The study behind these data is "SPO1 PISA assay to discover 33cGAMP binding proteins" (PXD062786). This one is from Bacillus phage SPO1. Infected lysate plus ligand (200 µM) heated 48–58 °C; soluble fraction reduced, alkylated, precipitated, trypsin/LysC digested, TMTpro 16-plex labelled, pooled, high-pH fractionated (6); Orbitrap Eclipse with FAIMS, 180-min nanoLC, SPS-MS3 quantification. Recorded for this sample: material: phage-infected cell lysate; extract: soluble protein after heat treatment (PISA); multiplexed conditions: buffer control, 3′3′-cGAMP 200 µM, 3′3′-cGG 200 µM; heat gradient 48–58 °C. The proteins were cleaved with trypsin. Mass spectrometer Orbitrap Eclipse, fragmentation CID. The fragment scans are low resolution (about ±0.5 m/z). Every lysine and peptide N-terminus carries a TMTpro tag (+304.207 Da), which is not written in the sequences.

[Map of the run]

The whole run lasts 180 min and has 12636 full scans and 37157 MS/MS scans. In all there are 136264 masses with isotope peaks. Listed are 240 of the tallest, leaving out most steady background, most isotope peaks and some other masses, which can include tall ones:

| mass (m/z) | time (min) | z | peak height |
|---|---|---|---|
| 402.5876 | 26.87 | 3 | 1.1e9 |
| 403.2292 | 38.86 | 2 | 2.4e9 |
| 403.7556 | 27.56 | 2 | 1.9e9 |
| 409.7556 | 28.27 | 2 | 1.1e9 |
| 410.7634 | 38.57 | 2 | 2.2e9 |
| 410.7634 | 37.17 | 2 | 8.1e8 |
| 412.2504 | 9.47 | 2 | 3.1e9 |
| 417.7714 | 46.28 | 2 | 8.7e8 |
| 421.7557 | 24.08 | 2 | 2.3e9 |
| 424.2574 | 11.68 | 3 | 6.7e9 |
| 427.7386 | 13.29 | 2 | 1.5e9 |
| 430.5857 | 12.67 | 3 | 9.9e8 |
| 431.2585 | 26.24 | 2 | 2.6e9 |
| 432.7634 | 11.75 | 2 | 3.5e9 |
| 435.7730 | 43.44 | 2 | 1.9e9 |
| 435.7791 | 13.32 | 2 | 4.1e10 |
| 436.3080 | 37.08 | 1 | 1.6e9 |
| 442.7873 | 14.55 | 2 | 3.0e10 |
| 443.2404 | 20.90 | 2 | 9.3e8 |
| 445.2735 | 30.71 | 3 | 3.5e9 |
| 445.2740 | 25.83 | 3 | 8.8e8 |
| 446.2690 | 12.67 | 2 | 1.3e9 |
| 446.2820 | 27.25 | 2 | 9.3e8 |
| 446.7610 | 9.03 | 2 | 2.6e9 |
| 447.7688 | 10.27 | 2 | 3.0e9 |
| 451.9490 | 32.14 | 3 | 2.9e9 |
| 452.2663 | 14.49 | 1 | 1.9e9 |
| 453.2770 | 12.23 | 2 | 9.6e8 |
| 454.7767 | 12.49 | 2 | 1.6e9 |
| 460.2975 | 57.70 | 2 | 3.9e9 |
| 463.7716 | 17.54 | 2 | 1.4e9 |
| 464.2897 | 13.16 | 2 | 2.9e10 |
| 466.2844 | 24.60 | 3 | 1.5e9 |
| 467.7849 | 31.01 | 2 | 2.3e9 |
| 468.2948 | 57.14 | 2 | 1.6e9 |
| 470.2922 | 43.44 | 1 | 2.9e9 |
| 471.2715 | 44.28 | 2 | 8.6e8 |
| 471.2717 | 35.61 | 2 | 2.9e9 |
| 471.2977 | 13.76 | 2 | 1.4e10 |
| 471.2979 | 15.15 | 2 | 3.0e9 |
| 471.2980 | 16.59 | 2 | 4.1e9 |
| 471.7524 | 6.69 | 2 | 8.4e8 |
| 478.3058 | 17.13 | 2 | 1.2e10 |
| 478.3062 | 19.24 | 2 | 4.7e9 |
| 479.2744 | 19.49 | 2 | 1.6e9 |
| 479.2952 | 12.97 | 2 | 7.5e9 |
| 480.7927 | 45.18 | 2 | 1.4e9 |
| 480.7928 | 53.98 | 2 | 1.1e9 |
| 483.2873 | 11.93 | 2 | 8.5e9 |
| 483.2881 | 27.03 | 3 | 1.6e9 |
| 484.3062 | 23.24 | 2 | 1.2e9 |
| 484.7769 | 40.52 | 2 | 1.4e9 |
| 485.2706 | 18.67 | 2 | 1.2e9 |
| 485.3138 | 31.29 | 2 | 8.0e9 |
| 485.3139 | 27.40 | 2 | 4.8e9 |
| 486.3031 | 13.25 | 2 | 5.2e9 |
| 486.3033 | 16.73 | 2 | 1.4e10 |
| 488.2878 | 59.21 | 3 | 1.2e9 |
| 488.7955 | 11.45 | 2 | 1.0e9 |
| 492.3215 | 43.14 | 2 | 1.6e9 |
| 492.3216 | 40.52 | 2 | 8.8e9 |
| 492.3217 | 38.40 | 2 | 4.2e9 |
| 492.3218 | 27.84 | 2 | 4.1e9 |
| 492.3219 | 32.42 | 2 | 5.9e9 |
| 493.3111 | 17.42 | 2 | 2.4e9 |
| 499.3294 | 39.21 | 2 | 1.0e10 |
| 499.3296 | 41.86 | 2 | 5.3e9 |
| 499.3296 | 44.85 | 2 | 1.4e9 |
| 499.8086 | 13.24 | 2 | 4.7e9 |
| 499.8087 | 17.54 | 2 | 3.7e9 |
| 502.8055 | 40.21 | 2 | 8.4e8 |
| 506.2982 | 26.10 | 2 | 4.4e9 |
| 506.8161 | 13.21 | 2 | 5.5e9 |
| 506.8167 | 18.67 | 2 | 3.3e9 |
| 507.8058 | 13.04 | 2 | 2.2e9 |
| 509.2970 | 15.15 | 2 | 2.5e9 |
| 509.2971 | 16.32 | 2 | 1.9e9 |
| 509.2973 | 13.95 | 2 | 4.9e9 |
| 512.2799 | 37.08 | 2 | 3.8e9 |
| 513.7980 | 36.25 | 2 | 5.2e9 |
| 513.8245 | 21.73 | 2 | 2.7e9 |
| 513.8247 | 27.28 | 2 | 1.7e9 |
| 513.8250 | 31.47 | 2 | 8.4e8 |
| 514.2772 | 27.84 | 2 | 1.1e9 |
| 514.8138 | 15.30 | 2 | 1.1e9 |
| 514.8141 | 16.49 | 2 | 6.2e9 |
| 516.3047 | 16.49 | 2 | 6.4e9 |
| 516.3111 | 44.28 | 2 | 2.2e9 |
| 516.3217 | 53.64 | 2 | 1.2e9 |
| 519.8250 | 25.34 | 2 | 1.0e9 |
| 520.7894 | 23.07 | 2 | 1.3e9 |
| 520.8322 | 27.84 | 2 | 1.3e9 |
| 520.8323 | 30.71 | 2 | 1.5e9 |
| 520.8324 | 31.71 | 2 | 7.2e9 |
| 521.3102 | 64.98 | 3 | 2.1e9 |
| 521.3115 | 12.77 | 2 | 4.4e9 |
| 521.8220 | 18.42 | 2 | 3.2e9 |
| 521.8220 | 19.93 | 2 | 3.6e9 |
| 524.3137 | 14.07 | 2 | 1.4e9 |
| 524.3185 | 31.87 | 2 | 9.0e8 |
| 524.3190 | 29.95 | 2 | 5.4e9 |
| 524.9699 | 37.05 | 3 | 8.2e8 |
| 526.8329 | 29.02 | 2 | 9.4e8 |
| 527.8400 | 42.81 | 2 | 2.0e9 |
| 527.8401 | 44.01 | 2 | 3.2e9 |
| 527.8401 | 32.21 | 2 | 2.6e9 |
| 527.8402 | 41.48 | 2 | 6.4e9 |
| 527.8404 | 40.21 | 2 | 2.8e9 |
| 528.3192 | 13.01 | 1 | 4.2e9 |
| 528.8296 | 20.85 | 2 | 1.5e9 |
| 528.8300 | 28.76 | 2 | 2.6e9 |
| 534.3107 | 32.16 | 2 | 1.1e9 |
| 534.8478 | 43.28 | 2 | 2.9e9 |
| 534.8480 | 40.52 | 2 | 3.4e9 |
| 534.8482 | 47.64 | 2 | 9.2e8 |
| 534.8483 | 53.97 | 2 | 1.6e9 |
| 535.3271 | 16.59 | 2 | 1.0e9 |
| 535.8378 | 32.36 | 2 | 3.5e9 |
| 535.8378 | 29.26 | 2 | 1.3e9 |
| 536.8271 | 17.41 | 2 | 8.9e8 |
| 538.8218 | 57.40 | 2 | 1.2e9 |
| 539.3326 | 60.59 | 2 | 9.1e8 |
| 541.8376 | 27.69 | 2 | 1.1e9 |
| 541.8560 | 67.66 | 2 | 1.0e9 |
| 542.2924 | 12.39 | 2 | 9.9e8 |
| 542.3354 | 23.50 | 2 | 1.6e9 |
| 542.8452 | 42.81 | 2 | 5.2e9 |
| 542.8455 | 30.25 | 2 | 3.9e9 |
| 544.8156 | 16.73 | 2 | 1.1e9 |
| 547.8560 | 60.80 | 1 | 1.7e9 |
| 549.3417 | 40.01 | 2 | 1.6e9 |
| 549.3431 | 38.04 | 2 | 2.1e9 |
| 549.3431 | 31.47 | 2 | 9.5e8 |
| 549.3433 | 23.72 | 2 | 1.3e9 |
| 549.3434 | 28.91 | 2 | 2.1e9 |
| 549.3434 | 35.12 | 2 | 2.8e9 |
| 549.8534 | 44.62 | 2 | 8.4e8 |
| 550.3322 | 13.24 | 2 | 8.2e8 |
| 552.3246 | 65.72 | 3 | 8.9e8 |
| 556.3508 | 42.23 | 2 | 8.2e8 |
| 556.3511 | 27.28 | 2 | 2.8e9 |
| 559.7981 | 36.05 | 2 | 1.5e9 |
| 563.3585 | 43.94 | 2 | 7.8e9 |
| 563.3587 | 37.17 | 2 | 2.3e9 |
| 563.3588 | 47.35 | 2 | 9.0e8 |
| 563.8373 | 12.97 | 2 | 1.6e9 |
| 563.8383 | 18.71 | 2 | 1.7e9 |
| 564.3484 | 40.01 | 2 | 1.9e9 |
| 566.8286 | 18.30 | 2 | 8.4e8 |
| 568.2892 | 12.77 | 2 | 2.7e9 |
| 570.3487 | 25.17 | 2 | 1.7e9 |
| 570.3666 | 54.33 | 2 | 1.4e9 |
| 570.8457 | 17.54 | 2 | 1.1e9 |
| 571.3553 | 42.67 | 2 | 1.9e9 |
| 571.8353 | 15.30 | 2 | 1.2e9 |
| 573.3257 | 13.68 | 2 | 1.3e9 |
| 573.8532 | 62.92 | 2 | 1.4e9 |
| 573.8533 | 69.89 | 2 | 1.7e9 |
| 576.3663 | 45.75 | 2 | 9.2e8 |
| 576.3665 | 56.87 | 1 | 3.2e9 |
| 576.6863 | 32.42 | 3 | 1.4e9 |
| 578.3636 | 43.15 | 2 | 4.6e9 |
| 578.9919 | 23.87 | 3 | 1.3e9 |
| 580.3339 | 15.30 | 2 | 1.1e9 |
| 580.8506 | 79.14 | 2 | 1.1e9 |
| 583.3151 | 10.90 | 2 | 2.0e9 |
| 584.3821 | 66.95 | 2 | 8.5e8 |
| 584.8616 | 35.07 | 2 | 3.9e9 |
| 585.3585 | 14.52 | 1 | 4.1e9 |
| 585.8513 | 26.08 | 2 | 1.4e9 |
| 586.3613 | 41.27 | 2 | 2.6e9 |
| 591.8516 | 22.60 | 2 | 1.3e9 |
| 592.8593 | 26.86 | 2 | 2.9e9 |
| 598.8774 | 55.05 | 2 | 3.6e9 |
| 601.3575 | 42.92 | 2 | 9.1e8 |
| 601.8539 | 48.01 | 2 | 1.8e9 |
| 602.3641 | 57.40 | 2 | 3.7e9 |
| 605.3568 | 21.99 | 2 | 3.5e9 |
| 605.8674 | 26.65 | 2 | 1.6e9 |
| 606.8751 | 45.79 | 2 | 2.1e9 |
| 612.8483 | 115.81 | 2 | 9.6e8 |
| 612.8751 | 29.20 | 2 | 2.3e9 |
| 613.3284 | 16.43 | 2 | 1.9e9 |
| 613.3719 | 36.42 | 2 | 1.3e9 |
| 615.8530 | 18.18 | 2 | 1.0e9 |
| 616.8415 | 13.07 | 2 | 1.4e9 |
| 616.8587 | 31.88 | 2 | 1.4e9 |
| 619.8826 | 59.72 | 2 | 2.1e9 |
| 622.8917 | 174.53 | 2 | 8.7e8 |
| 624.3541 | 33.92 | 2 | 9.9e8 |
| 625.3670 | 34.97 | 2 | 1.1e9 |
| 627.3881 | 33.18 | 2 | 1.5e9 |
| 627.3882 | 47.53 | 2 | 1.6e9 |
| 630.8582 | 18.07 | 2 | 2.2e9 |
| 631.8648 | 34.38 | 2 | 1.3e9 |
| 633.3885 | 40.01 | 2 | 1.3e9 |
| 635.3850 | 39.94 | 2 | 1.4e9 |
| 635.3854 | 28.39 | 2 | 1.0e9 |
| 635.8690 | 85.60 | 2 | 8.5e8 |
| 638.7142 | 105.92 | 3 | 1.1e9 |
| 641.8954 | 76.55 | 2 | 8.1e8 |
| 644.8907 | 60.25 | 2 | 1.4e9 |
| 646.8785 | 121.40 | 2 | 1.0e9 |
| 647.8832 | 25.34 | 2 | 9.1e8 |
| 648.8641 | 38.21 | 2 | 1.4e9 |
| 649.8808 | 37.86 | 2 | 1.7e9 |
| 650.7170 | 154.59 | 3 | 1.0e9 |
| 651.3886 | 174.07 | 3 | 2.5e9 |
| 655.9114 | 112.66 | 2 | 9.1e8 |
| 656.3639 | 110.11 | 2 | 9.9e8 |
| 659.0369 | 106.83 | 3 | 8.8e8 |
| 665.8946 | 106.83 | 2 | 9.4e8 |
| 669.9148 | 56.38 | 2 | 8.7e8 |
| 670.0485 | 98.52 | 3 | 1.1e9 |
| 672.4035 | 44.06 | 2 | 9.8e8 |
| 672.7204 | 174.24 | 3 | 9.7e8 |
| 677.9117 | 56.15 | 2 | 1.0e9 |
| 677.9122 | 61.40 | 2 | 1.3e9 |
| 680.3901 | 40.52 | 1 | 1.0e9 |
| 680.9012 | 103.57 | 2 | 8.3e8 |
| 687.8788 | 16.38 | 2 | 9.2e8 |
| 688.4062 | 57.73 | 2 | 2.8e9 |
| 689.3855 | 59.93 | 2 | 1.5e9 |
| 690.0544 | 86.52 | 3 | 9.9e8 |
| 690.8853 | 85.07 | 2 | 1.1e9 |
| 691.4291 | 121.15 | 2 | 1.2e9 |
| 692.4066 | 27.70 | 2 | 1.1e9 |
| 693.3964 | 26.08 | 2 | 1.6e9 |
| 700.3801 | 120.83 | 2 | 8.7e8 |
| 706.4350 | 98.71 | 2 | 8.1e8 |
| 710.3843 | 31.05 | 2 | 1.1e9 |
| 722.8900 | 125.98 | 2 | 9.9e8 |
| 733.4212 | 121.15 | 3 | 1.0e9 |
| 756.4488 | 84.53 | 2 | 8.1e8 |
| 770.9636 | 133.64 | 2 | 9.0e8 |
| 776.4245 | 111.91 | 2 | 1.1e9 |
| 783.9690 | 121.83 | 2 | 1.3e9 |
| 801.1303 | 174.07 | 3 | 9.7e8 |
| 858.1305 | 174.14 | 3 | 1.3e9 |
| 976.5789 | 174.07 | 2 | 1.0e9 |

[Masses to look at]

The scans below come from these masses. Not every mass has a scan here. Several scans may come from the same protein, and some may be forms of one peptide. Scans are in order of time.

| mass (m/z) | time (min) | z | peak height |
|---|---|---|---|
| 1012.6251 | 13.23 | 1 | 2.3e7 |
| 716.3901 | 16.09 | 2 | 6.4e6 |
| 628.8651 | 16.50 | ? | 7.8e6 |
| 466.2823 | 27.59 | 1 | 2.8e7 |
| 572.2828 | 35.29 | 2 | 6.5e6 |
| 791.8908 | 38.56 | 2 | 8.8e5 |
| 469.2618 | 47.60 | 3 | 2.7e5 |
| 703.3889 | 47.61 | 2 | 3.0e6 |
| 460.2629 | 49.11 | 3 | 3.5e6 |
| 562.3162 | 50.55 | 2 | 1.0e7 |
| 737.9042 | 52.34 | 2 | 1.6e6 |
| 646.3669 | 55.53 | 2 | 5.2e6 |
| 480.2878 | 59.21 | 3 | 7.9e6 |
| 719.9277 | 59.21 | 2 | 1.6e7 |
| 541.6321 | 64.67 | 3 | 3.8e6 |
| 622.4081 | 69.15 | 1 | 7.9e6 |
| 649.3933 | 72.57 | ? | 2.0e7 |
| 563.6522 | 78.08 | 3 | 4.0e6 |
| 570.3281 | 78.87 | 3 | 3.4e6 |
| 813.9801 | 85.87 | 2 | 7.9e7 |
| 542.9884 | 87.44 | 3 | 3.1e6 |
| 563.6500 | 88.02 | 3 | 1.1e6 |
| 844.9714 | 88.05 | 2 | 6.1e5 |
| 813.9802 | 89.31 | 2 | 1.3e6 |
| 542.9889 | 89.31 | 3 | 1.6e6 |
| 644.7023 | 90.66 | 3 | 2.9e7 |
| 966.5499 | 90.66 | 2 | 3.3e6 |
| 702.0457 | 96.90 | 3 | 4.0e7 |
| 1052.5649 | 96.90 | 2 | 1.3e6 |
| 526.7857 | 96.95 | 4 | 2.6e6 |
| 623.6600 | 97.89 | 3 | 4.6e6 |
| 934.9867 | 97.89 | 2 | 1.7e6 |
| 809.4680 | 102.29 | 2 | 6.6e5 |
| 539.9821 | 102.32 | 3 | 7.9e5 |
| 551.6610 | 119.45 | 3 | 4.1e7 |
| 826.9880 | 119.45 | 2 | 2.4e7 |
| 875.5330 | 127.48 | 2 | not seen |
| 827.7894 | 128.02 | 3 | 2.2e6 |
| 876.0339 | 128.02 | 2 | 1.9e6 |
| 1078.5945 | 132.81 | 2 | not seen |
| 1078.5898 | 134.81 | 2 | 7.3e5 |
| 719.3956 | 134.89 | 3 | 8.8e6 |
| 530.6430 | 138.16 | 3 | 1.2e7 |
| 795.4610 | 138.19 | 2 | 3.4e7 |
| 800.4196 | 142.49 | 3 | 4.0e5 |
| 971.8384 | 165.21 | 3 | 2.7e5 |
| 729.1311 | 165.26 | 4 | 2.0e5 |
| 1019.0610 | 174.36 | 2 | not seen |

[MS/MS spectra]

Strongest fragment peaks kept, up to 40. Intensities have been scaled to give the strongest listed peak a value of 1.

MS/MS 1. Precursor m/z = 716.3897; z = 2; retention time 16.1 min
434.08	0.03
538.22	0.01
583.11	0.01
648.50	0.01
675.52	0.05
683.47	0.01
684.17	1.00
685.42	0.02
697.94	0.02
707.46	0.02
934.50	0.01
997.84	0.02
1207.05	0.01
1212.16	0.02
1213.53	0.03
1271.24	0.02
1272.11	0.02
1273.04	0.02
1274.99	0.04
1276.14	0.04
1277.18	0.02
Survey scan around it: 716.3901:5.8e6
Peptide call: EAM(+15.99)NQSK
Assignment confidence: strong
Annotated peaks: 434.08 b1 +E

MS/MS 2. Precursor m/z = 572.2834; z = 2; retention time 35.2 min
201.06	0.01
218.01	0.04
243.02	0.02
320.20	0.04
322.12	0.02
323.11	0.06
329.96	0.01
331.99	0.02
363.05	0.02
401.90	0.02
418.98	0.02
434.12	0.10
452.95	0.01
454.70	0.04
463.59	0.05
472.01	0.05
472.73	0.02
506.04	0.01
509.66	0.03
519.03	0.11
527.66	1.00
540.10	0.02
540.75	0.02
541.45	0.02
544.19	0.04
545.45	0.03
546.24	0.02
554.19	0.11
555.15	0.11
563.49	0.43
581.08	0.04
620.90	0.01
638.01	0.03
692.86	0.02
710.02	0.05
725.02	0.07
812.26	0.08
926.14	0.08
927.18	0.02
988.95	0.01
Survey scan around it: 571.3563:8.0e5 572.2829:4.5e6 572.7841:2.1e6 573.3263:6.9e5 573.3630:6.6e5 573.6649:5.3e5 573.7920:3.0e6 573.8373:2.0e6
Peptide call: EFGSSNQA
Assignment confidence: very strong
Annotated peaks: 218.01 y2 +QA; 331.99 y3 +N; 710.02 y7; 434.12 b1 +E; 581.08 b2 +F; 638.01 b3 +G; 725.02 b4 +S; 812.26 b5 +S; 926.14 b6 +N; 563.49 precursor-H2O++; 927.18 b6 isotope

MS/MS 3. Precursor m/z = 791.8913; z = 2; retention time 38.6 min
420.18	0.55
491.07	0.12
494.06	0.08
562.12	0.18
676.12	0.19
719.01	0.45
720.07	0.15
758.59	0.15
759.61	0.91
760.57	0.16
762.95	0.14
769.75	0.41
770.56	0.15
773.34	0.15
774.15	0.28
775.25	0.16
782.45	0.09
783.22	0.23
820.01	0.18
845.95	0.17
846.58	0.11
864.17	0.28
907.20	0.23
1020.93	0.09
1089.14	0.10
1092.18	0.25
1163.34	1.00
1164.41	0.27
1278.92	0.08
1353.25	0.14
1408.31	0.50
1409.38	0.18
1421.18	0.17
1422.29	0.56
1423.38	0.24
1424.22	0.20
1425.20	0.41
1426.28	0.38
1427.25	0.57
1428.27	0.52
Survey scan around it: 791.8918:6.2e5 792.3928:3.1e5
Peptide call: DAANSTPQFGDR
Assignment confidence: very strong
Annotated peaks: 494.06 y4; 719.01 y6 +PQ; 820.01 y7 +T; 907.20 y8 +S; 1092.18 y10 +AN; 1163.34 y11 +A; 420.18 b1 +D; 491.07 b2 +A; 562.12 b3 +A; 676.12 b4 +N; 762.95 b5 +S; 864.17 b6 +T; 1089.14 b8 +PQ; 1408.31 b11 +FGD; 782.45 precursor-H2O++; 720.07 y6 isotope; 1164.41 y11 isotope; 1409.38 b11 isotope

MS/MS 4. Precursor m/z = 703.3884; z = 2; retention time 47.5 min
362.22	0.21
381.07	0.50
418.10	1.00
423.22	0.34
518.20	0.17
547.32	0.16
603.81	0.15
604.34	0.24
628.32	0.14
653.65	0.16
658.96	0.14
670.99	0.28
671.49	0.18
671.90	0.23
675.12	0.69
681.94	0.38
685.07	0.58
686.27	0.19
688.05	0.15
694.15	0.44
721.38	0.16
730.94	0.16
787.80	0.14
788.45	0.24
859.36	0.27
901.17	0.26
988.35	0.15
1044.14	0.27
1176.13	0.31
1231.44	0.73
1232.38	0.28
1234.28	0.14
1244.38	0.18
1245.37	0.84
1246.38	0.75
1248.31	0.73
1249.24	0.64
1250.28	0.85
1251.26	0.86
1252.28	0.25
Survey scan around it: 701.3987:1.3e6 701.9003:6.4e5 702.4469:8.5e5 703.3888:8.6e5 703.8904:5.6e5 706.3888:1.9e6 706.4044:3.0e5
Peptide call: GGQGAILSAGDR
Assignment confidence: very strong
Annotated peaks: 418.10 y4; 859.36 y9; 362.22 b1 +G; 547.32 b3 +GQ; 604.34 b4 +G; 675.12 b5 +A; 788.45 b6 +I; 988.35 b8 +LS; 1231.44 b11 +AGD; 694.15 precursor-H2O++; 1232.38 b11 isotope

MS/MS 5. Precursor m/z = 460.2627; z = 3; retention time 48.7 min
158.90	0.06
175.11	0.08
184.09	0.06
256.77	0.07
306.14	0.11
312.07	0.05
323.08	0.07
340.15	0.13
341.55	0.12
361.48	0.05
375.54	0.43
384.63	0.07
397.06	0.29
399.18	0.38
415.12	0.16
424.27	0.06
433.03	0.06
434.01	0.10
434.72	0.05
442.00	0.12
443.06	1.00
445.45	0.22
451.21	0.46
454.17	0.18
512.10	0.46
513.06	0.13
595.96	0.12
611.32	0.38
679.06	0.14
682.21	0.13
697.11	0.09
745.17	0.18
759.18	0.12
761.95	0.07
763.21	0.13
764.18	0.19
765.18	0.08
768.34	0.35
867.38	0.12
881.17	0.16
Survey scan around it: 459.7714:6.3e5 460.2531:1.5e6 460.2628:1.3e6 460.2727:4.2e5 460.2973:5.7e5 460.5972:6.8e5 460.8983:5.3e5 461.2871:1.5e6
Peptide call: AGYTAVISHR
Assignment confidence: very strong
Annotated peaks: 175.11 y1 +R; 312.07 y2 +H; 399.18 y3 +S; 512.10 y4 +I; 256.77 y4++; 611.32 y5 +V; 306.14 y5++; 682.21 y6 +A; 341.55 y6++; 433.03 b2 +AG; 697.11 b4 +YT; 768.34 b5 +A; 384.63 b5++; 867.38 b6 +V; 434.01 b6++; 415.12 b2-H2O; 375.54 b5-H2O++; 454.17 precursor-H2O+++; 513.06 y4 isotope

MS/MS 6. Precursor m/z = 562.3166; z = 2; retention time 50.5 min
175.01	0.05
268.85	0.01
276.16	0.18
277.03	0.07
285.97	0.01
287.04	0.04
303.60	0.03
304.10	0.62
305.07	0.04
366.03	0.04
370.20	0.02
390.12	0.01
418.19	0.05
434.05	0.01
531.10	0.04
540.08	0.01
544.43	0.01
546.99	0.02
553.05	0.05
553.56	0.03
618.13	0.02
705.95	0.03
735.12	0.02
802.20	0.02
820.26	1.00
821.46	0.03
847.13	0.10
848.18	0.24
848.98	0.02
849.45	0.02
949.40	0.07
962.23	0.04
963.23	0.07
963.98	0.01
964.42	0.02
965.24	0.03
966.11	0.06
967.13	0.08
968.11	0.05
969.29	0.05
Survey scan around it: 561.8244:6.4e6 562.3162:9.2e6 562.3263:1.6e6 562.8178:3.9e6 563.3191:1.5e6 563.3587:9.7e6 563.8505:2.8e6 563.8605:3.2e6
Peptide call: LLSSDER
Assignment confidence: strong
Annotated peaks: 175.01 y1 +R; 304.10 y2 +E; 418.19 b1 +L; 820.26 b5; 949.40 b6 +E; 287.04 y2-NH3

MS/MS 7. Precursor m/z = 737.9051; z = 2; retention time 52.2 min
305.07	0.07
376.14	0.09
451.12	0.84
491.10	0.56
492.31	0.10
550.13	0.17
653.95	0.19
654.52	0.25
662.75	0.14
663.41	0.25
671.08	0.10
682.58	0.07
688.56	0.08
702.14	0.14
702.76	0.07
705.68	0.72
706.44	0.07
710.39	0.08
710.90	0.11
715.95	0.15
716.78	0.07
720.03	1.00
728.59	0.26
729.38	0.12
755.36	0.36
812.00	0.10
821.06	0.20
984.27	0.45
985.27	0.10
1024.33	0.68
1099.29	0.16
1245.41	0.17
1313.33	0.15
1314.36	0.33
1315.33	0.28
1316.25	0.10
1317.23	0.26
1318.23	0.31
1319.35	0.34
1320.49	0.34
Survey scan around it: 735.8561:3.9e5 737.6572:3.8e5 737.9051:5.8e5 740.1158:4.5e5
Peptide call: ADYTGPDK
Assignment confidence: very strong
Annotated peaks: 451.12 y1 +K; 663.41 y3 +PD; 720.03 y4 +G; 821.06 y5 +T; 984.27 y6 +Y; 1099.29 y7 +D; 550.13 y7++; 376.14 b1 +A; 491.10 b2 +D; 653.95 b3 +Y; 755.36 b4 +T; 812.00 b5 +G; 1024.33 b7 +PD; 702.14 y4-H2O; 728.59 precursor-H2O++; 985.27 y6 isotope

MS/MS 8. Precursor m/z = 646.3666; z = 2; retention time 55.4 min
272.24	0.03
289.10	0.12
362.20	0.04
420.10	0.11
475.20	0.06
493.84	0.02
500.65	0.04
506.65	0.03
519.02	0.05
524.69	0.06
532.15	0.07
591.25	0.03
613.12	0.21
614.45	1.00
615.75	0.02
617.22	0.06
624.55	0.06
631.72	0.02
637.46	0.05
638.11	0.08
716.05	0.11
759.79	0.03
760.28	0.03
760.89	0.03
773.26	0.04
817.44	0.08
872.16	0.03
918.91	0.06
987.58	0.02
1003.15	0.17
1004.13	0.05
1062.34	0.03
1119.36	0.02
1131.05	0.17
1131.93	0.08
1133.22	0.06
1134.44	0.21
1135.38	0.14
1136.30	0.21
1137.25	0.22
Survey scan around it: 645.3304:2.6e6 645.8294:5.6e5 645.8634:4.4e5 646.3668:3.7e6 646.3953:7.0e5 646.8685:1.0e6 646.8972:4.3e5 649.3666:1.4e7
Peptide call: GIGIATGENR
Assignment confidence: very strong
Annotated peaks: 289.10 y2 +NR; 760.28 y7; 362.20 b1 +G; 532.15 b3 +IG; 617.22 a4; 817.44 b6 or y8; 637.46 precursor-H2O++; 638.11 precursor-NH3++

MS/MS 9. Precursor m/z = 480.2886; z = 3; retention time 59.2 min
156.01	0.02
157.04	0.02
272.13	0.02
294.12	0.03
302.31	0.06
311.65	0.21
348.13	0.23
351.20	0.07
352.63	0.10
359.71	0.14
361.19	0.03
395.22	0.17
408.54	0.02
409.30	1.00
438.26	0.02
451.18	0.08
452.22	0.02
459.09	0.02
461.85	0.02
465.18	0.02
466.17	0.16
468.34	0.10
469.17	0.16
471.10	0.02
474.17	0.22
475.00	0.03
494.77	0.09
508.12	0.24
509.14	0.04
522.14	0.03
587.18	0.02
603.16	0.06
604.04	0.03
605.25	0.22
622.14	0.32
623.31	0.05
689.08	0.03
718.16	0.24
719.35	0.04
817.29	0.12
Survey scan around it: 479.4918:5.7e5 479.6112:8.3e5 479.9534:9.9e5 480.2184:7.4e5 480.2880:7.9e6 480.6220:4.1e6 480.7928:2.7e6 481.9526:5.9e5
Peptide call: GIQDVNGK
Assignment confidence: very strong
Annotated peaks: 451.18 y1 +K; 508.12 y2 +G; 622.14 y3 +N; 311.65 y3++; 361.19 y4++ +V; 603.16 b3 +GIQ; 718.16 b4 +D; 359.71 b4++; 817.29 b5 +V; 409.30 b5++; 466.17 b6++ +N; 494.77 b7++ +G; 605.25 y3-NH3; 452.22 y1 isotope; 509.14 y2 isotope; 604.04 b3 isotope; 623.31 y3 isotope; 719.35 b4 isotope

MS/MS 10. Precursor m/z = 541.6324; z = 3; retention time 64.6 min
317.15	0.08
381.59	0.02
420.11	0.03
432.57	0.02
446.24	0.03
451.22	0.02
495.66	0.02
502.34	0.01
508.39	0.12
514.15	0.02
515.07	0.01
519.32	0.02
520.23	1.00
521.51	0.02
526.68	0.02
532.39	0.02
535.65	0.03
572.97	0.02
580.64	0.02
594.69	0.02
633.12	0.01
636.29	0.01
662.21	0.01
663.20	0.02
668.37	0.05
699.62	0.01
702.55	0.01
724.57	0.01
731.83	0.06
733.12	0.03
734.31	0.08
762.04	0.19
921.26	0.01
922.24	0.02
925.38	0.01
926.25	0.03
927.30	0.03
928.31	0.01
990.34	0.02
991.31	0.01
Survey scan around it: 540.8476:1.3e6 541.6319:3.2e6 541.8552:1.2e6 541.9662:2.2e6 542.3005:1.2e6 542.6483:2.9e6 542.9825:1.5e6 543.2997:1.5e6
Peptide call: RGDEEVVVM(+15.99)IR
Assignment confidence: very strong
Annotated peaks: 762.04 b4; 381.59 b4++; 446.24 b5++ +E; 594.69 b8++ +VVV; 668.37 b9++ +M(+15.99); 734.31 a4; 317.15 y5++ or b3++; 535.65 precursor-H2O+++

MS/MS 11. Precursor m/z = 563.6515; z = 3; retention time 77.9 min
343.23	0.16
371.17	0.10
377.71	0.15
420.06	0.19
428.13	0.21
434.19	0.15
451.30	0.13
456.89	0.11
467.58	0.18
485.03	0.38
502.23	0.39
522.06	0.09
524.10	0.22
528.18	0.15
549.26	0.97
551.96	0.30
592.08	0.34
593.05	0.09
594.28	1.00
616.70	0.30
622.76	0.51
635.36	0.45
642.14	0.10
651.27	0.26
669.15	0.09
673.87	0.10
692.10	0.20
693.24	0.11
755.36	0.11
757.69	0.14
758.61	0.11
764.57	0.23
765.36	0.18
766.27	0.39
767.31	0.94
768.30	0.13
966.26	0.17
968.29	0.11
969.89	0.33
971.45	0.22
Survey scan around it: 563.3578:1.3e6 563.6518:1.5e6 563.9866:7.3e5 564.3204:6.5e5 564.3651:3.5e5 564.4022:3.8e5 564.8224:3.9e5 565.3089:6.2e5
Peptide call: M(+15.99)ESSEGLLAK
Assignment confidence: strong
Annotated peaks: 451.30 y1 +K; 635.36 y3 +LA; 755.36 b4; 528.18 b7++ +EGL

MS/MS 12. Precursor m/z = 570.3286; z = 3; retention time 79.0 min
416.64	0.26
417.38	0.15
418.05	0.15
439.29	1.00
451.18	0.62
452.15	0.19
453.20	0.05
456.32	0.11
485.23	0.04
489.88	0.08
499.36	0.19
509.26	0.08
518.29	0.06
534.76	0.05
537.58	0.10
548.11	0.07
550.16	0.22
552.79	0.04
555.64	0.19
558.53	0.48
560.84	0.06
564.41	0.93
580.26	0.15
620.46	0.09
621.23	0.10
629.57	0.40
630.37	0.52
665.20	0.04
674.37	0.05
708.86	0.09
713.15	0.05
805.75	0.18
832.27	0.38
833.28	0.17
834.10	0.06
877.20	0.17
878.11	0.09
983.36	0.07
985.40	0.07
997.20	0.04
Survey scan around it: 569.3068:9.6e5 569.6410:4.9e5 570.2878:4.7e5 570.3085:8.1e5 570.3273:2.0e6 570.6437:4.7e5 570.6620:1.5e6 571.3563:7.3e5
Peptide call: AANIGTPDDVK
Assignment confidence: very strong
Annotated peaks: 451.18 y1 +K; 550.16 y2 +V; 665.20 y3 +D; 877.20 y5 +PD; 439.29 y5++; 489.88 y6++ +T; 518.29 y7++ +G; 674.37 b4; 832.27 b6 +GT; 416.64 b6++; 580.26 b9++ +PDD; 629.57 b10++ +V; 509.26 y7-H2O++; 456.32 b7-H2O++; 564.41 precursor-H2O+++; 452.15 y1 isotope; 833.28 b6 isotope; 878.11 y5 isotope

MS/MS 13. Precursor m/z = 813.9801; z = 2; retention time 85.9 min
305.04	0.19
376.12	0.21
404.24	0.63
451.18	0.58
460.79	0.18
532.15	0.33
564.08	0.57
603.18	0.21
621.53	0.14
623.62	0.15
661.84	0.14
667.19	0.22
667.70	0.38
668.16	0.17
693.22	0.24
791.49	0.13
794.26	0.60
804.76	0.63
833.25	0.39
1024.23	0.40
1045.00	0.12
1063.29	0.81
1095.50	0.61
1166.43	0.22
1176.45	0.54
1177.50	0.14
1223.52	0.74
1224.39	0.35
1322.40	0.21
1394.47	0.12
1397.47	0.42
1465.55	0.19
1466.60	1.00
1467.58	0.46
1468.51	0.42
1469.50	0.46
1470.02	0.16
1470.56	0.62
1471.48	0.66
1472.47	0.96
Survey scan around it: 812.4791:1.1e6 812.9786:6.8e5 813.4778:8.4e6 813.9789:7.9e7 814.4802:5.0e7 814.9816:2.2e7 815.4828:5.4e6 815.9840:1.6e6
Peptide call: VGAATETELK
Assignment confidence: very strong
Annotated peaks: 451.18 y1 +K; 564.08 y2 +L; 693.22 y3 +E; 794.26 y4 +T; 1024.23 y6 +TE; 1095.50 y7 +A; 1166.43 y8 +A; 1223.52 y9 +G; 404.24 b1 +V; 532.15 b3 +GA; 603.18 b4 +A; 833.25 b6 +TE; 1063.29 b8 +TE; 1176.45 b9 +L; 376.12 a1; 804.76 precursor-H2O++; 1177.50 b9 isotope; 1224.39 y9 isotope

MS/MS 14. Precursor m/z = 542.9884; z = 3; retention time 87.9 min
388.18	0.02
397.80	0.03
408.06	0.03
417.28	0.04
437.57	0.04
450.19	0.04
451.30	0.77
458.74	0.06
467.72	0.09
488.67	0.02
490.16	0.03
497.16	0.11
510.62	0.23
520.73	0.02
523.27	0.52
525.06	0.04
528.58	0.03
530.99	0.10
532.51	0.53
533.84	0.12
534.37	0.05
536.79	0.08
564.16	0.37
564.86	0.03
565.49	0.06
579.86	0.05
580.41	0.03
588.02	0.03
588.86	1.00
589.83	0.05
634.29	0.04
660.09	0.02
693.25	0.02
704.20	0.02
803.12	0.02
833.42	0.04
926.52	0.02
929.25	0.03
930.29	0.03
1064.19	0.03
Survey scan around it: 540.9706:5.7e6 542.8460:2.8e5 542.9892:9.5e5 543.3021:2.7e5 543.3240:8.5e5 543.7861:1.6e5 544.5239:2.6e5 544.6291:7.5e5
Same neutral mass as scan 13, at another charge, but 2 min later. The peaks in common include that scan's b6, y1 and y2.
Peptide call: VGAATETELK
Assignment confidence: very strong
Annotated peaks: 451.30 y1 +K; 564.16 y2 +L; 397.80 y4++ +TE; 833.42 b6; 417.28 b6++; 467.72 b7++ +T; 588.86 b9++ +EL; 523.27 b8-H2O++; 532.51 b8++ or b3

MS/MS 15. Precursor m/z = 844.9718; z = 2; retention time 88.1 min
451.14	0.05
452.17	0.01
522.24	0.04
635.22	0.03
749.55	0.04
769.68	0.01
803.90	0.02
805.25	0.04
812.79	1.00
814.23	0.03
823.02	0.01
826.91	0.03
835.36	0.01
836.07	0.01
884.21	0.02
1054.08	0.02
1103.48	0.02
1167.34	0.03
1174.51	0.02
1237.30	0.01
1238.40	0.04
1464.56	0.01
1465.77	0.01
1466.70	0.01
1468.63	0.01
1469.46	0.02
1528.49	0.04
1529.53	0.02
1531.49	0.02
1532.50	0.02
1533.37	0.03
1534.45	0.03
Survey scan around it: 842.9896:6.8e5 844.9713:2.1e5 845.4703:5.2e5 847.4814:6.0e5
Peptide call: M(+15.99)ESSEGLLAK
Assignment confidence: strong
Annotated peaks: 451.14 y1 +K; 522.24 y2 +A; 635.22 y3 +L; 805.25 y5 +GL; 884.21 b5; 1167.34 b8 +GLL; 1238.40 b9 +A

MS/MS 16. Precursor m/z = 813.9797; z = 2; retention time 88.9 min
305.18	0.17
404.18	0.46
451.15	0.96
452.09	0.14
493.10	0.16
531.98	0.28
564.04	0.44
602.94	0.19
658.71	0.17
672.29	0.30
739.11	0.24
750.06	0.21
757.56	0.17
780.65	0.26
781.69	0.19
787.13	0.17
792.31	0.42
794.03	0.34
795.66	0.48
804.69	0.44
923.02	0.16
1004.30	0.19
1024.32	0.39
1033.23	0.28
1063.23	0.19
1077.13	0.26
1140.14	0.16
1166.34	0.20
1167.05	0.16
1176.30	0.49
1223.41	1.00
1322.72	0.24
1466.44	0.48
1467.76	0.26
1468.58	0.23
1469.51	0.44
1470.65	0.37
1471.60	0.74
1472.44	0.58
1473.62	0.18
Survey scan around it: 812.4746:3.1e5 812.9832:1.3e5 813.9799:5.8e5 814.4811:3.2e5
Same precursor as scan 13, but 3 min later. Shared peaks include scan 13's b8, b9, y1, y2, y4, y6, y8 and y9.
Peptide call: VGAATETELK
Assignment confidence: very strong
Annotated peaks: 451.15 y1 +K; 564.04 y2 +L; 794.03 y4 +TE; 1024.32 y6 +TE; 1166.34 y8 +AA; 1223.41 y9 +G; 404.18 b1 +V; 531.98 b3 +GA; 602.94 b4 +A; 1063.23 b8; 1176.30 b9 +L; 804.69 precursor-H2O++; 452.09 y1 isotope

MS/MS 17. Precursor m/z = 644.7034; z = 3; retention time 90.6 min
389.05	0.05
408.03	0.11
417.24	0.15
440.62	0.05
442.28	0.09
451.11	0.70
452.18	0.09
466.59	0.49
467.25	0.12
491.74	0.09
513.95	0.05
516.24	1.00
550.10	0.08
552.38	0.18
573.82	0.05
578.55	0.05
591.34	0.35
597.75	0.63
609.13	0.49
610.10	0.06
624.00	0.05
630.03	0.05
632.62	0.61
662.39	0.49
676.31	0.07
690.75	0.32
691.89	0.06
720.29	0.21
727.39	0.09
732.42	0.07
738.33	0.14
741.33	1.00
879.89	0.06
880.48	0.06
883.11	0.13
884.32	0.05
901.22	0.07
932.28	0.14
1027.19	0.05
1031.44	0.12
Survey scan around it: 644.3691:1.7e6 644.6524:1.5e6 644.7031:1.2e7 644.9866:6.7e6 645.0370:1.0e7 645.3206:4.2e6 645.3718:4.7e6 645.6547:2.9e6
Peptide call: TPASTAVVYEGTK
Assignment confidence: very strong
Annotated peaks: 451.11 y1 +K; 552.38 y2 +T; 609.13 y3 +G; 738.33 y4 +E; 901.22 y5 +Y; 550.10 y7++ +VV; 417.24 b6++; 932.28 b7 +V; 466.59 b7++; 1031.44 b8 +V; 516.24 b8++; 597.75 b9++ +Y; 662.39 b10++ +E; 690.75 b11++ +G; 741.33 b12++ +T; 720.29 y4-H2O; 491.74 y6-H2O++; 408.03 b6-H2O++; 732.42 b12-H2O++; 452.18 y1 isotope; 610.10 y3 isotope

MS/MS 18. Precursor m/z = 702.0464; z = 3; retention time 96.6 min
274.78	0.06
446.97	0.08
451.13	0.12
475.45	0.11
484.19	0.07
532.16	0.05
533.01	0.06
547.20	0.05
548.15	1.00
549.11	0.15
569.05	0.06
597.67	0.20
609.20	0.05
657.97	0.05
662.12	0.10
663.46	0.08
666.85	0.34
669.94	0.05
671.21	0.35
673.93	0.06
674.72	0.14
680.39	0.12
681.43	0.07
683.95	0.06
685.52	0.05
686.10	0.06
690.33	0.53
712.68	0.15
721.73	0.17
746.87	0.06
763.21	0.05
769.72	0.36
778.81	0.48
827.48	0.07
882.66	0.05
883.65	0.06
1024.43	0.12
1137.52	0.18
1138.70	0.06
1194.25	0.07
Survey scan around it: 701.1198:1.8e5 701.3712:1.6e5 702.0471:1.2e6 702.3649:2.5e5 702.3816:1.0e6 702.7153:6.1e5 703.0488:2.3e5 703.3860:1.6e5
Peptide call: IYQGEELGM(+15.99)TNPK
Assignment confidence: very strong
Annotated peaks: 451.13 y1 +K; 548.15 y2 +P; 274.78 y2++; 662.12 y3 +N; 763.21 y4 +T; 484.19 y6++ +GM(+15.99); 669.94 y9++ +EEL; 1024.43 b6; 1137.52 b7 +L; 569.05 b7++; 597.67 b8++ +G; 671.21 b9++ +M(+15.99); 721.73 b10++ +T; 778.81 b11++ +N; 827.48 b12++ +P; 712.68 b10-H2O++; 769.72 b11-H2O++; 475.45 y6-H2O++ or y6-NH3++; 549.11 y2 isotope; 1138.70 b7 isotope

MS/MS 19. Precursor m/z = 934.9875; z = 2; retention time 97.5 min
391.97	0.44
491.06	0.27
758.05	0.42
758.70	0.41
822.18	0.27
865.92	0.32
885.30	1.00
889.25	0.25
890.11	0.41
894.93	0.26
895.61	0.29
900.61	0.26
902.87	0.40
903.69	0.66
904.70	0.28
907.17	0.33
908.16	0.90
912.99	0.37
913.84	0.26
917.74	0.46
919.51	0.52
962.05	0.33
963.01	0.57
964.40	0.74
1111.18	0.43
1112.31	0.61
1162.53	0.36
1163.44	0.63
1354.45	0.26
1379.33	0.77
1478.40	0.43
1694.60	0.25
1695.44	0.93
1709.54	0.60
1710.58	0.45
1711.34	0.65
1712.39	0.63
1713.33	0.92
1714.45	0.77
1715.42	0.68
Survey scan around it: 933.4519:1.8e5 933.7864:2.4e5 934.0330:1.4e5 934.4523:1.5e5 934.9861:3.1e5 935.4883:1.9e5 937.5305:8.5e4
Peptide call: SVSETVGFPNSAVDR
Assignment confidence: strong
Annotated peaks: 758.05 y7; 962.05 y9 +GF; 1162.53 y11 +TV; 391.97 b1 +S; 491.06 b2 +V; 907.17 b6; 964.40 b7 +G; 1111.18 b8 +F; 1694.60 b14; 889.25 b6-H2O

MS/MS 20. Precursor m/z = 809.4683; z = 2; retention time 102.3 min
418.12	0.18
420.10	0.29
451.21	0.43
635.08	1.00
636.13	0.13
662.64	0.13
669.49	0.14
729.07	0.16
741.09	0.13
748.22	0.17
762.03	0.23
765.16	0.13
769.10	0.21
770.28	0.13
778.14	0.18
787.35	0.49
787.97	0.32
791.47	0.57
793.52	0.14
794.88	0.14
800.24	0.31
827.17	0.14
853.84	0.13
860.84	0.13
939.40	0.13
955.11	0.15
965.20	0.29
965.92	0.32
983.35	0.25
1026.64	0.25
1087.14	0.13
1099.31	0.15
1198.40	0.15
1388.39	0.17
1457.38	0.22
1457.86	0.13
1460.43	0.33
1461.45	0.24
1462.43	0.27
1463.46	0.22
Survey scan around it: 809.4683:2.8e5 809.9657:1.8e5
Peptide call: DVSYTLPSK
Assignment confidence: very strong
Annotated peaks: 451.21 y1 +K; 635.08 y3 +PS; 748.22 y4 +L; 1099.31 y7 +SYT; 1198.40 y8 +V; 420.10 b1 +D; 769.10 b4 +VSY; 983.35 b6 +TL; 965.20 b6-H2O; 800.24 precursor-H2O++; 636.13 y3 isotope; 770.28 b4 isotope

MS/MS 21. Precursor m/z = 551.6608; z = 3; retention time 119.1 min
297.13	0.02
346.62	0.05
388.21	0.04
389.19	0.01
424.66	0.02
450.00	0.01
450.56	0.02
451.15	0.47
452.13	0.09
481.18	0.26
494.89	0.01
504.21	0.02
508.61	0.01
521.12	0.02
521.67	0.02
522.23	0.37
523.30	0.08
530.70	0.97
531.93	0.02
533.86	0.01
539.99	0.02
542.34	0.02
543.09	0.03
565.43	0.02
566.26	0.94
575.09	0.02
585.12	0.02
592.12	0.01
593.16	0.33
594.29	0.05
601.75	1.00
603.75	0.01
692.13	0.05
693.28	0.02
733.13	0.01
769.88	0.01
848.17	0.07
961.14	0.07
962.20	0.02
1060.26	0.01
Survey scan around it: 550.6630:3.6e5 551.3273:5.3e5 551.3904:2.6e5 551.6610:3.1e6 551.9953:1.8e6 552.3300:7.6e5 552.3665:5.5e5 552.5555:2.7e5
Peptide call: EEGLDIVAAK
Assignment confidence: very strong
Annotated peaks: 451.15 y1 +K; 522.23 y2 +A; 593.16 y3 +A; 692.13 y4 +V; 346.62 y4++; 848.17 b5; 961.14 b6 +I; 481.18 b6++; 530.70 b7++ +V; 566.26 b8++ +A; 601.75 b9++ +A; 504.21 y2-H2O; 521.67 b7-H2O++; 452.13 y1 isotope; 523.30 y2 isotope; 594.29 y3 isotope; 693.28 y4 isotope; 962.20 b6 isotope

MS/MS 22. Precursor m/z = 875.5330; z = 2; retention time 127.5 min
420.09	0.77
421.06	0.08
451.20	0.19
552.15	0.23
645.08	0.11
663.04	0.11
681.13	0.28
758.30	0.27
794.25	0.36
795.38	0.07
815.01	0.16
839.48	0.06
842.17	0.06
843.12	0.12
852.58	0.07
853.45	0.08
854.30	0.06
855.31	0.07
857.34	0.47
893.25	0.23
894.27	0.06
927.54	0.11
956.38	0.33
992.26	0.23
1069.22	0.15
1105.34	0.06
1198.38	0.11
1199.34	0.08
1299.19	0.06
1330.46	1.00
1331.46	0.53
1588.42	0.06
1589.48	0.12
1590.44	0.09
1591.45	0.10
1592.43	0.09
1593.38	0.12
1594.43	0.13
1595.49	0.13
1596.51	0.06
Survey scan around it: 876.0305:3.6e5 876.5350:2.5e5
Peptide call: DPQIVVIETK
Assignment confidence: very strong
Annotated peaks: 451.20 y1 +K; 552.15 y2 +T; 681.13 y3 +E; 794.25 y4 +I; 893.25 y5 +V; 992.26 y6 +V; 1105.34 y7 +I; 1330.46 y9 +PQ; 420.09 b1 +D; 645.08 b3 +PQ; 758.30 b4 +I; 857.34 b5 +V; 956.38 b6 +V; 1069.22 b7 +I; 1198.38 b8 +E; 663.04 y3-H2O; 839.48 b5-H2O; 421.06 b1 isotope; 795.38 y4 isotope; 894.27 y5 isotope; 1199.34 b8 isotope; 1331.46 y9 isotope

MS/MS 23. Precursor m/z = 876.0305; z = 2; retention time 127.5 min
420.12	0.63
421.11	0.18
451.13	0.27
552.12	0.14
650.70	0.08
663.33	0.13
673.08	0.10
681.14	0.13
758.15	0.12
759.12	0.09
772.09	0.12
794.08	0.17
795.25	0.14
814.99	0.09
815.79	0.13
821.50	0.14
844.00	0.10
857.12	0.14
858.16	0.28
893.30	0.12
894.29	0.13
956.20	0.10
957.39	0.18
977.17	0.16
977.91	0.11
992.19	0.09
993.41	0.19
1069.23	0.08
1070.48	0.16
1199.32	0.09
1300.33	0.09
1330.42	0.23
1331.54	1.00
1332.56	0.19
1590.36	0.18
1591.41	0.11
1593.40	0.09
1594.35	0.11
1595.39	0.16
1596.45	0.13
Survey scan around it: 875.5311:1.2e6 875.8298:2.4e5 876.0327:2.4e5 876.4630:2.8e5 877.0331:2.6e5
Relative to scan 22, this peptide measures about 0.99 Da heavier. Recurring here: that scan's b1, y1, y2, y3, y4, y5 and y6.
Peptide call: DPQ(+0.98)IVVIETK
Assignment confidence: moderate
Other possibilities: DPQIVVIETK isolated at M+1 (very weak)
Either deamidation, or the instrument picked a heavier isotope.
Annotated peaks for the first candidate: 451.13 y1 +K; 552.12 y2 +T; 681.14 y3 +E; 794.08 y4 +I; 893.30 y5 +V; 992.19 y6 +V; 1331.54 y9 +PQ(+0.98)I; 420.12 b1 +D; 858.16 b5; 957.39 b6 +V; 1070.48 b7 +I; 1199.32 b8 +E; 1300.33 b9 +T; 421.11 b1 isotope; 1332.56 y9 isotope

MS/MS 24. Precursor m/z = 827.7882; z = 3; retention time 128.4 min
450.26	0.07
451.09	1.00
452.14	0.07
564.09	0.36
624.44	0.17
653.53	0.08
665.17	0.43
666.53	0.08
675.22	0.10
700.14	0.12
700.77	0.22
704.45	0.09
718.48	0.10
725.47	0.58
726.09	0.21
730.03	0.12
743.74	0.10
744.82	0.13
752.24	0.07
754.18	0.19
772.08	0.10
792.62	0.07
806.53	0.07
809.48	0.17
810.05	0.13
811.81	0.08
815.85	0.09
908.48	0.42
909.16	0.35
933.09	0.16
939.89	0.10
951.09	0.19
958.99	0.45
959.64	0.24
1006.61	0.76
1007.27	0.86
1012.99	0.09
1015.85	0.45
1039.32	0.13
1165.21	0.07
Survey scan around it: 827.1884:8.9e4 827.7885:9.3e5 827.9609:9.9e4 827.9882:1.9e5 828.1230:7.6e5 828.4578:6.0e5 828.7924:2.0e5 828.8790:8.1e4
Peptide call: LTISSEETTTTGQYTIK
Assignment confidence: strong
Annotated peaks: 451.09 y1 +K; 564.09 y2 +I; 665.17 y3 +T; 806.53 b5; 1165.21 b8 +EET; 908.48 b14++; 958.99 b15++ +T; 1015.85 b16++ +I; 700.14 y10-H2O++; 675.22 b10-H2O++; 754.18 b12-H2O++; 452.14 y1 isotope

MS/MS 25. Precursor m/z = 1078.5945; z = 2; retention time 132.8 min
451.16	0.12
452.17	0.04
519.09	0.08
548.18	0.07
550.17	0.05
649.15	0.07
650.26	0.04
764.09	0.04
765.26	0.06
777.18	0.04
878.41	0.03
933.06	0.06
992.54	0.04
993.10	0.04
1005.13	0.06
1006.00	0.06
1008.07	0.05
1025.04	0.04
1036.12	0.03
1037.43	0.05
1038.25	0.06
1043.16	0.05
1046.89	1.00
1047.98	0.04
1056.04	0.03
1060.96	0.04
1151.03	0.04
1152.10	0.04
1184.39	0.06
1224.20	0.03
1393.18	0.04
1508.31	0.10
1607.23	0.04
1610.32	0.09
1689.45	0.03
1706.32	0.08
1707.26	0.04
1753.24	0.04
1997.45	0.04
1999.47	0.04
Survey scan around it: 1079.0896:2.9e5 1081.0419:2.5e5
Peptide call: VDQEM(+15.99)LDQIDVVK
Assignment confidence: very strong
Annotated peaks: 451.16 y1 +K; 550.17 y2 +V; 649.15 y3 +V; 764.09 y4 +D; 519.09 b2 +VD; 452.17 y1 isotope; 650.26 y3 isotope

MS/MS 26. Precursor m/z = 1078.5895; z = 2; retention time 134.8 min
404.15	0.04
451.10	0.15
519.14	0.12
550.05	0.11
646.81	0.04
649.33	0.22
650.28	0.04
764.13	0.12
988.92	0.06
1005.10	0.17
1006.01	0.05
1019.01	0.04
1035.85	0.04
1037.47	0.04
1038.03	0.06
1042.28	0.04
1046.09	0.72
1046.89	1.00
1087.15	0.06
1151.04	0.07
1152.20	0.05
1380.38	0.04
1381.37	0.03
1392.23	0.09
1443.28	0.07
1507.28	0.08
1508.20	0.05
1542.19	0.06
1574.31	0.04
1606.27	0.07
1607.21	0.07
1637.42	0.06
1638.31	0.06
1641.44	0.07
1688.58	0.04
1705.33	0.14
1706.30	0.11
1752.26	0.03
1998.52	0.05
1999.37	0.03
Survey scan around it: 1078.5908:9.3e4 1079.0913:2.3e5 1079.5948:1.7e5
Same precursor as scan 25, but 2 min later. The peaks in common include that scan's b2, y1, y2, y3 and y4.
Peptide call: VDQEM(+15.99)LDQIDVVK
Assignment confidence: very strong
Annotated peaks: 451.10 y1 +K; 550.05 y2 +V; 649.33 y3 +V; 764.13 y4 +D; 404.15 b1 +V; 519.14 b2 +D; 1392.23 b9; 1507.28 b10 +D; 1688.58 b12-NH3; 650.28 y3 isotope; 1508.20 b10 isotope

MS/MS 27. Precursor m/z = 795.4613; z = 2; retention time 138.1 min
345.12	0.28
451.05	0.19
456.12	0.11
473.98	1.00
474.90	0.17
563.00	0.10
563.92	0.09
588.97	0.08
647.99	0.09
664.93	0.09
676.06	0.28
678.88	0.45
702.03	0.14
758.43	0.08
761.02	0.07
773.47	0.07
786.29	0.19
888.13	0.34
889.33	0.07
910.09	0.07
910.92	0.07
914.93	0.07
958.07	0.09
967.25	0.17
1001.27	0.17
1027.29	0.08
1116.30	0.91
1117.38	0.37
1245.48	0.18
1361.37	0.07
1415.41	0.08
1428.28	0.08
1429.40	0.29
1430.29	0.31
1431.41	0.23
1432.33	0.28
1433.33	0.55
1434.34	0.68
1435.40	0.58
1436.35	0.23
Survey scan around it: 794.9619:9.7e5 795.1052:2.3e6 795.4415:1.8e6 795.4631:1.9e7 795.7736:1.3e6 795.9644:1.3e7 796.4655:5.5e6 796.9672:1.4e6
Peptide call: GSNLLVLDEGIR
Assignment confidence: very strong
Annotated peaks: 345.12 y3 +GIR; 473.98 y4 +E; 588.97 y5 +D; 702.03 y6 +L; 1027.29 y9 +LLV; 563.00 b3 +GSN; 676.06 b4 +L; 888.13 b6 +LV; 1001.27 b7 +L; 1116.30 b8 +D; 1245.48 b9 +E; 1415.41 b11 +GI; 647.99 a4; 761.02 a5; 786.29 precursor-H2O++; 474.90 y4 isotope; 889.33 b6 isotope; 1117.38 b8 isotope

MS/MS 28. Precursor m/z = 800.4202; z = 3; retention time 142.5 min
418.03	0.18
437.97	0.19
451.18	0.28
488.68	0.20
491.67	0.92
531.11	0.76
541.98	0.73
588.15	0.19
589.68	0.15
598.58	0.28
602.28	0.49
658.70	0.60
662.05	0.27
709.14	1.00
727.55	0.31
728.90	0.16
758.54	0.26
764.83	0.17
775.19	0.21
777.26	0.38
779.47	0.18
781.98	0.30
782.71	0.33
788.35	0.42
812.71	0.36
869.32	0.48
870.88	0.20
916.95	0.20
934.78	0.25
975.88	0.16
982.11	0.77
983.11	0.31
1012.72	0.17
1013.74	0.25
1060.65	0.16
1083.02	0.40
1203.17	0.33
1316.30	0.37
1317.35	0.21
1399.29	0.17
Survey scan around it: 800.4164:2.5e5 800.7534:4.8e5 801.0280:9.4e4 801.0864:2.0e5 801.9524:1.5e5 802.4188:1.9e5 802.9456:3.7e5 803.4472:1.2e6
Peptide call: ILEQYQVEM(+15.99)VAIGNGTASR
Assignment confidence: moderate
Annotated peaks: 662.05 y7; 775.19 y8 +I; 870.88 y16++; 934.78 y17++ +E; 418.03 b1 +I; 531.11 b2 +L; 788.35 b4 +EQ; 589.68 b7++ +YQV; 727.55 b9++ +EM(+15.99); 777.26 b10++ +V; 812.71 b11++ +A; 869.32 b12++ +I; 588.15 y6-NH3; 1060.65 b17-H2O++

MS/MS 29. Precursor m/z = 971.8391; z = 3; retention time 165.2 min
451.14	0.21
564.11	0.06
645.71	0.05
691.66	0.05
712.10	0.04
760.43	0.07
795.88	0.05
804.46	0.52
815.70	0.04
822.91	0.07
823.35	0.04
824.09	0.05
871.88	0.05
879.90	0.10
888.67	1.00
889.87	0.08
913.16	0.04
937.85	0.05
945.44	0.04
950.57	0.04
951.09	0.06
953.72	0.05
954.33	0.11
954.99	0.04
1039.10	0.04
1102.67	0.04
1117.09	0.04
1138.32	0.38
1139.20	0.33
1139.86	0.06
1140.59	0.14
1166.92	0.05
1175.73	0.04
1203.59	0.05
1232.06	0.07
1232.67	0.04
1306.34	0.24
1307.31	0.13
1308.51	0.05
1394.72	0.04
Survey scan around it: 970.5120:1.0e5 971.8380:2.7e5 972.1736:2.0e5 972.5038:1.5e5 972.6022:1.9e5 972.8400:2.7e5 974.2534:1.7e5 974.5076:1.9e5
Peptide call: EFLETDVPAPQIEDANEM(+15.99)LK
Assignment confidence: very strong
Annotated peaks: 451.14 y1 +K; 564.11 y2 +L; 954.33 y5 +NEM(+15.99); 1140.59 y7 +DA; 691.66 y9++ +IE; 804.46 y11++ +PQ; 888.67 y13++ +PA; 937.85 y14++ +V; 1138.32 b7; 1306.34 b9 +PA; 822.91 b12++ +PQI; 879.90 y13-NH3++ or y13-H2O++; 1139.20 b7 isotope; 1307.31 b9 isotope

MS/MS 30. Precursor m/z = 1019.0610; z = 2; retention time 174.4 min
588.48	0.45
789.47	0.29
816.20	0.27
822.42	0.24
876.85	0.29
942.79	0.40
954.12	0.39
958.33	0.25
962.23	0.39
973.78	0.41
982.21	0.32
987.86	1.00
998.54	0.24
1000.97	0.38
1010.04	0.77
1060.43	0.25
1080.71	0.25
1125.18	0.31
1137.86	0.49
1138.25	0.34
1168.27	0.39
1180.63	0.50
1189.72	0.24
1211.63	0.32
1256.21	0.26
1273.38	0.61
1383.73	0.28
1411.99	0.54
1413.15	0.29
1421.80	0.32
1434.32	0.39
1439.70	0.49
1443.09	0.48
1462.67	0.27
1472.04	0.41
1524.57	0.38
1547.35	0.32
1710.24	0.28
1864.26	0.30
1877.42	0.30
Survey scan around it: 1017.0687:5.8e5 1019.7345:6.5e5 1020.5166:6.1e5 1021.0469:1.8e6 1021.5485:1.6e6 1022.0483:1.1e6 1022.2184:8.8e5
Peptide call: not identified

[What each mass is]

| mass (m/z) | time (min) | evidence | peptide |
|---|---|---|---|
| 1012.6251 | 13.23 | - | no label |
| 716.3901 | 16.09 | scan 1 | EAM(+15.99)NQSK |
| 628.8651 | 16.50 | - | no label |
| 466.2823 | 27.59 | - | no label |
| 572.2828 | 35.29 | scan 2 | EFGSSNQA |
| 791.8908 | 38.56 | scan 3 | DAANSTPQFGDR |
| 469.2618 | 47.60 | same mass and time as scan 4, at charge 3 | GGQGAILSAGDR |
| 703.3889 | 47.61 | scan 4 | GGQGAILSAGDR |
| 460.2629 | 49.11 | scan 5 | AGYTAVISHR |
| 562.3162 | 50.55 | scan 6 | LLSSDER |
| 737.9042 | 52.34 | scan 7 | ADYTGPDK |
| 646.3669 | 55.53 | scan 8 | GIGIATGENR |
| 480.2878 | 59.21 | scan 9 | GIQDVNGK |
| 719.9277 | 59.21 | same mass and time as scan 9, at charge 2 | GIQDVNGK |
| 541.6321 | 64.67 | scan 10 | RGDEEVVVM(+15.99)IR |
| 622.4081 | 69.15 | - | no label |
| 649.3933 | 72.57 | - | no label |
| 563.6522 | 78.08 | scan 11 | M(+15.99)ESSEGLLAK |
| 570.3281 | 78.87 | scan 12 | AANIGTPDDVK |
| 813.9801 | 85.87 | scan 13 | VGAATETELK |
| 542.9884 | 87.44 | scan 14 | VGAATETELK |
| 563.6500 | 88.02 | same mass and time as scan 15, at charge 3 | M(+15.99)ESSEGLLAK |
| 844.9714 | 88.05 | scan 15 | M(+15.99)ESSEGLLAK |
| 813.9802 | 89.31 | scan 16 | VGAATETELK |
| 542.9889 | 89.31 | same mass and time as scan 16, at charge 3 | VGAATETELK |
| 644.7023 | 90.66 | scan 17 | TPASTAVVYEGTK |
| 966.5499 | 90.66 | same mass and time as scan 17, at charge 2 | TPASTAVVYEGTK |
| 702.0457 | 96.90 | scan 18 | IYQGEELGM(+15.99)TNPK |
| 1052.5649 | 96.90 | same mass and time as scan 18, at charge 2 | IYQGEELGM(+15.99)TNPK |
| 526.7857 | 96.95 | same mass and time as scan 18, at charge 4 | IYQGEELGM(+15.99)TNPK |
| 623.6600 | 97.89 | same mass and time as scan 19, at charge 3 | SVSETVGFPNSAVDR |
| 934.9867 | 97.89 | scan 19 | SVSETVGFPNSAVDR |
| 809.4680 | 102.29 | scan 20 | DVSYTLPSK |
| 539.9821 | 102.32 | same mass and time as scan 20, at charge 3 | DVSYTLPSK |
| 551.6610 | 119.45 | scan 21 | EEGLDIVAAK |
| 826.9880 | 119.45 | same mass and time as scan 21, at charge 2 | EEGLDIVAAK |
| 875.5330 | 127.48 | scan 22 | DPQIVVIETK |
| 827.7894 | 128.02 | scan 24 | LTISSEETTTTGQYTIK |
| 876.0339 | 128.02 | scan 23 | DPQ(+0.98)IVVIETK (uncertain) |
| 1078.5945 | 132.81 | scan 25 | VDQEM(+15.99)LDQIDVVK |
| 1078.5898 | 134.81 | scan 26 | VDQEM(+15.99)LDQIDVVK |
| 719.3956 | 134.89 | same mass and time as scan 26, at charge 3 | VDQEM(+15.99)LDQIDVVK |
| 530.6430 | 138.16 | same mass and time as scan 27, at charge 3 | GSNLLVLDEGIR |
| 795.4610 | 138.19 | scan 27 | GSNLLVLDEGIR |
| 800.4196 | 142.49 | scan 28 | ILEQYQVEM(+15.99)VAIGNGTASR (uncertain) |
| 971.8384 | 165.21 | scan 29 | EFLETDVPAPQIEDANEM(+15.99)LK |
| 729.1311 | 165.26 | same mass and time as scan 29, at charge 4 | EFLETDVPAPQIEDANEM(+15.99)LK |
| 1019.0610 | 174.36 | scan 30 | no label |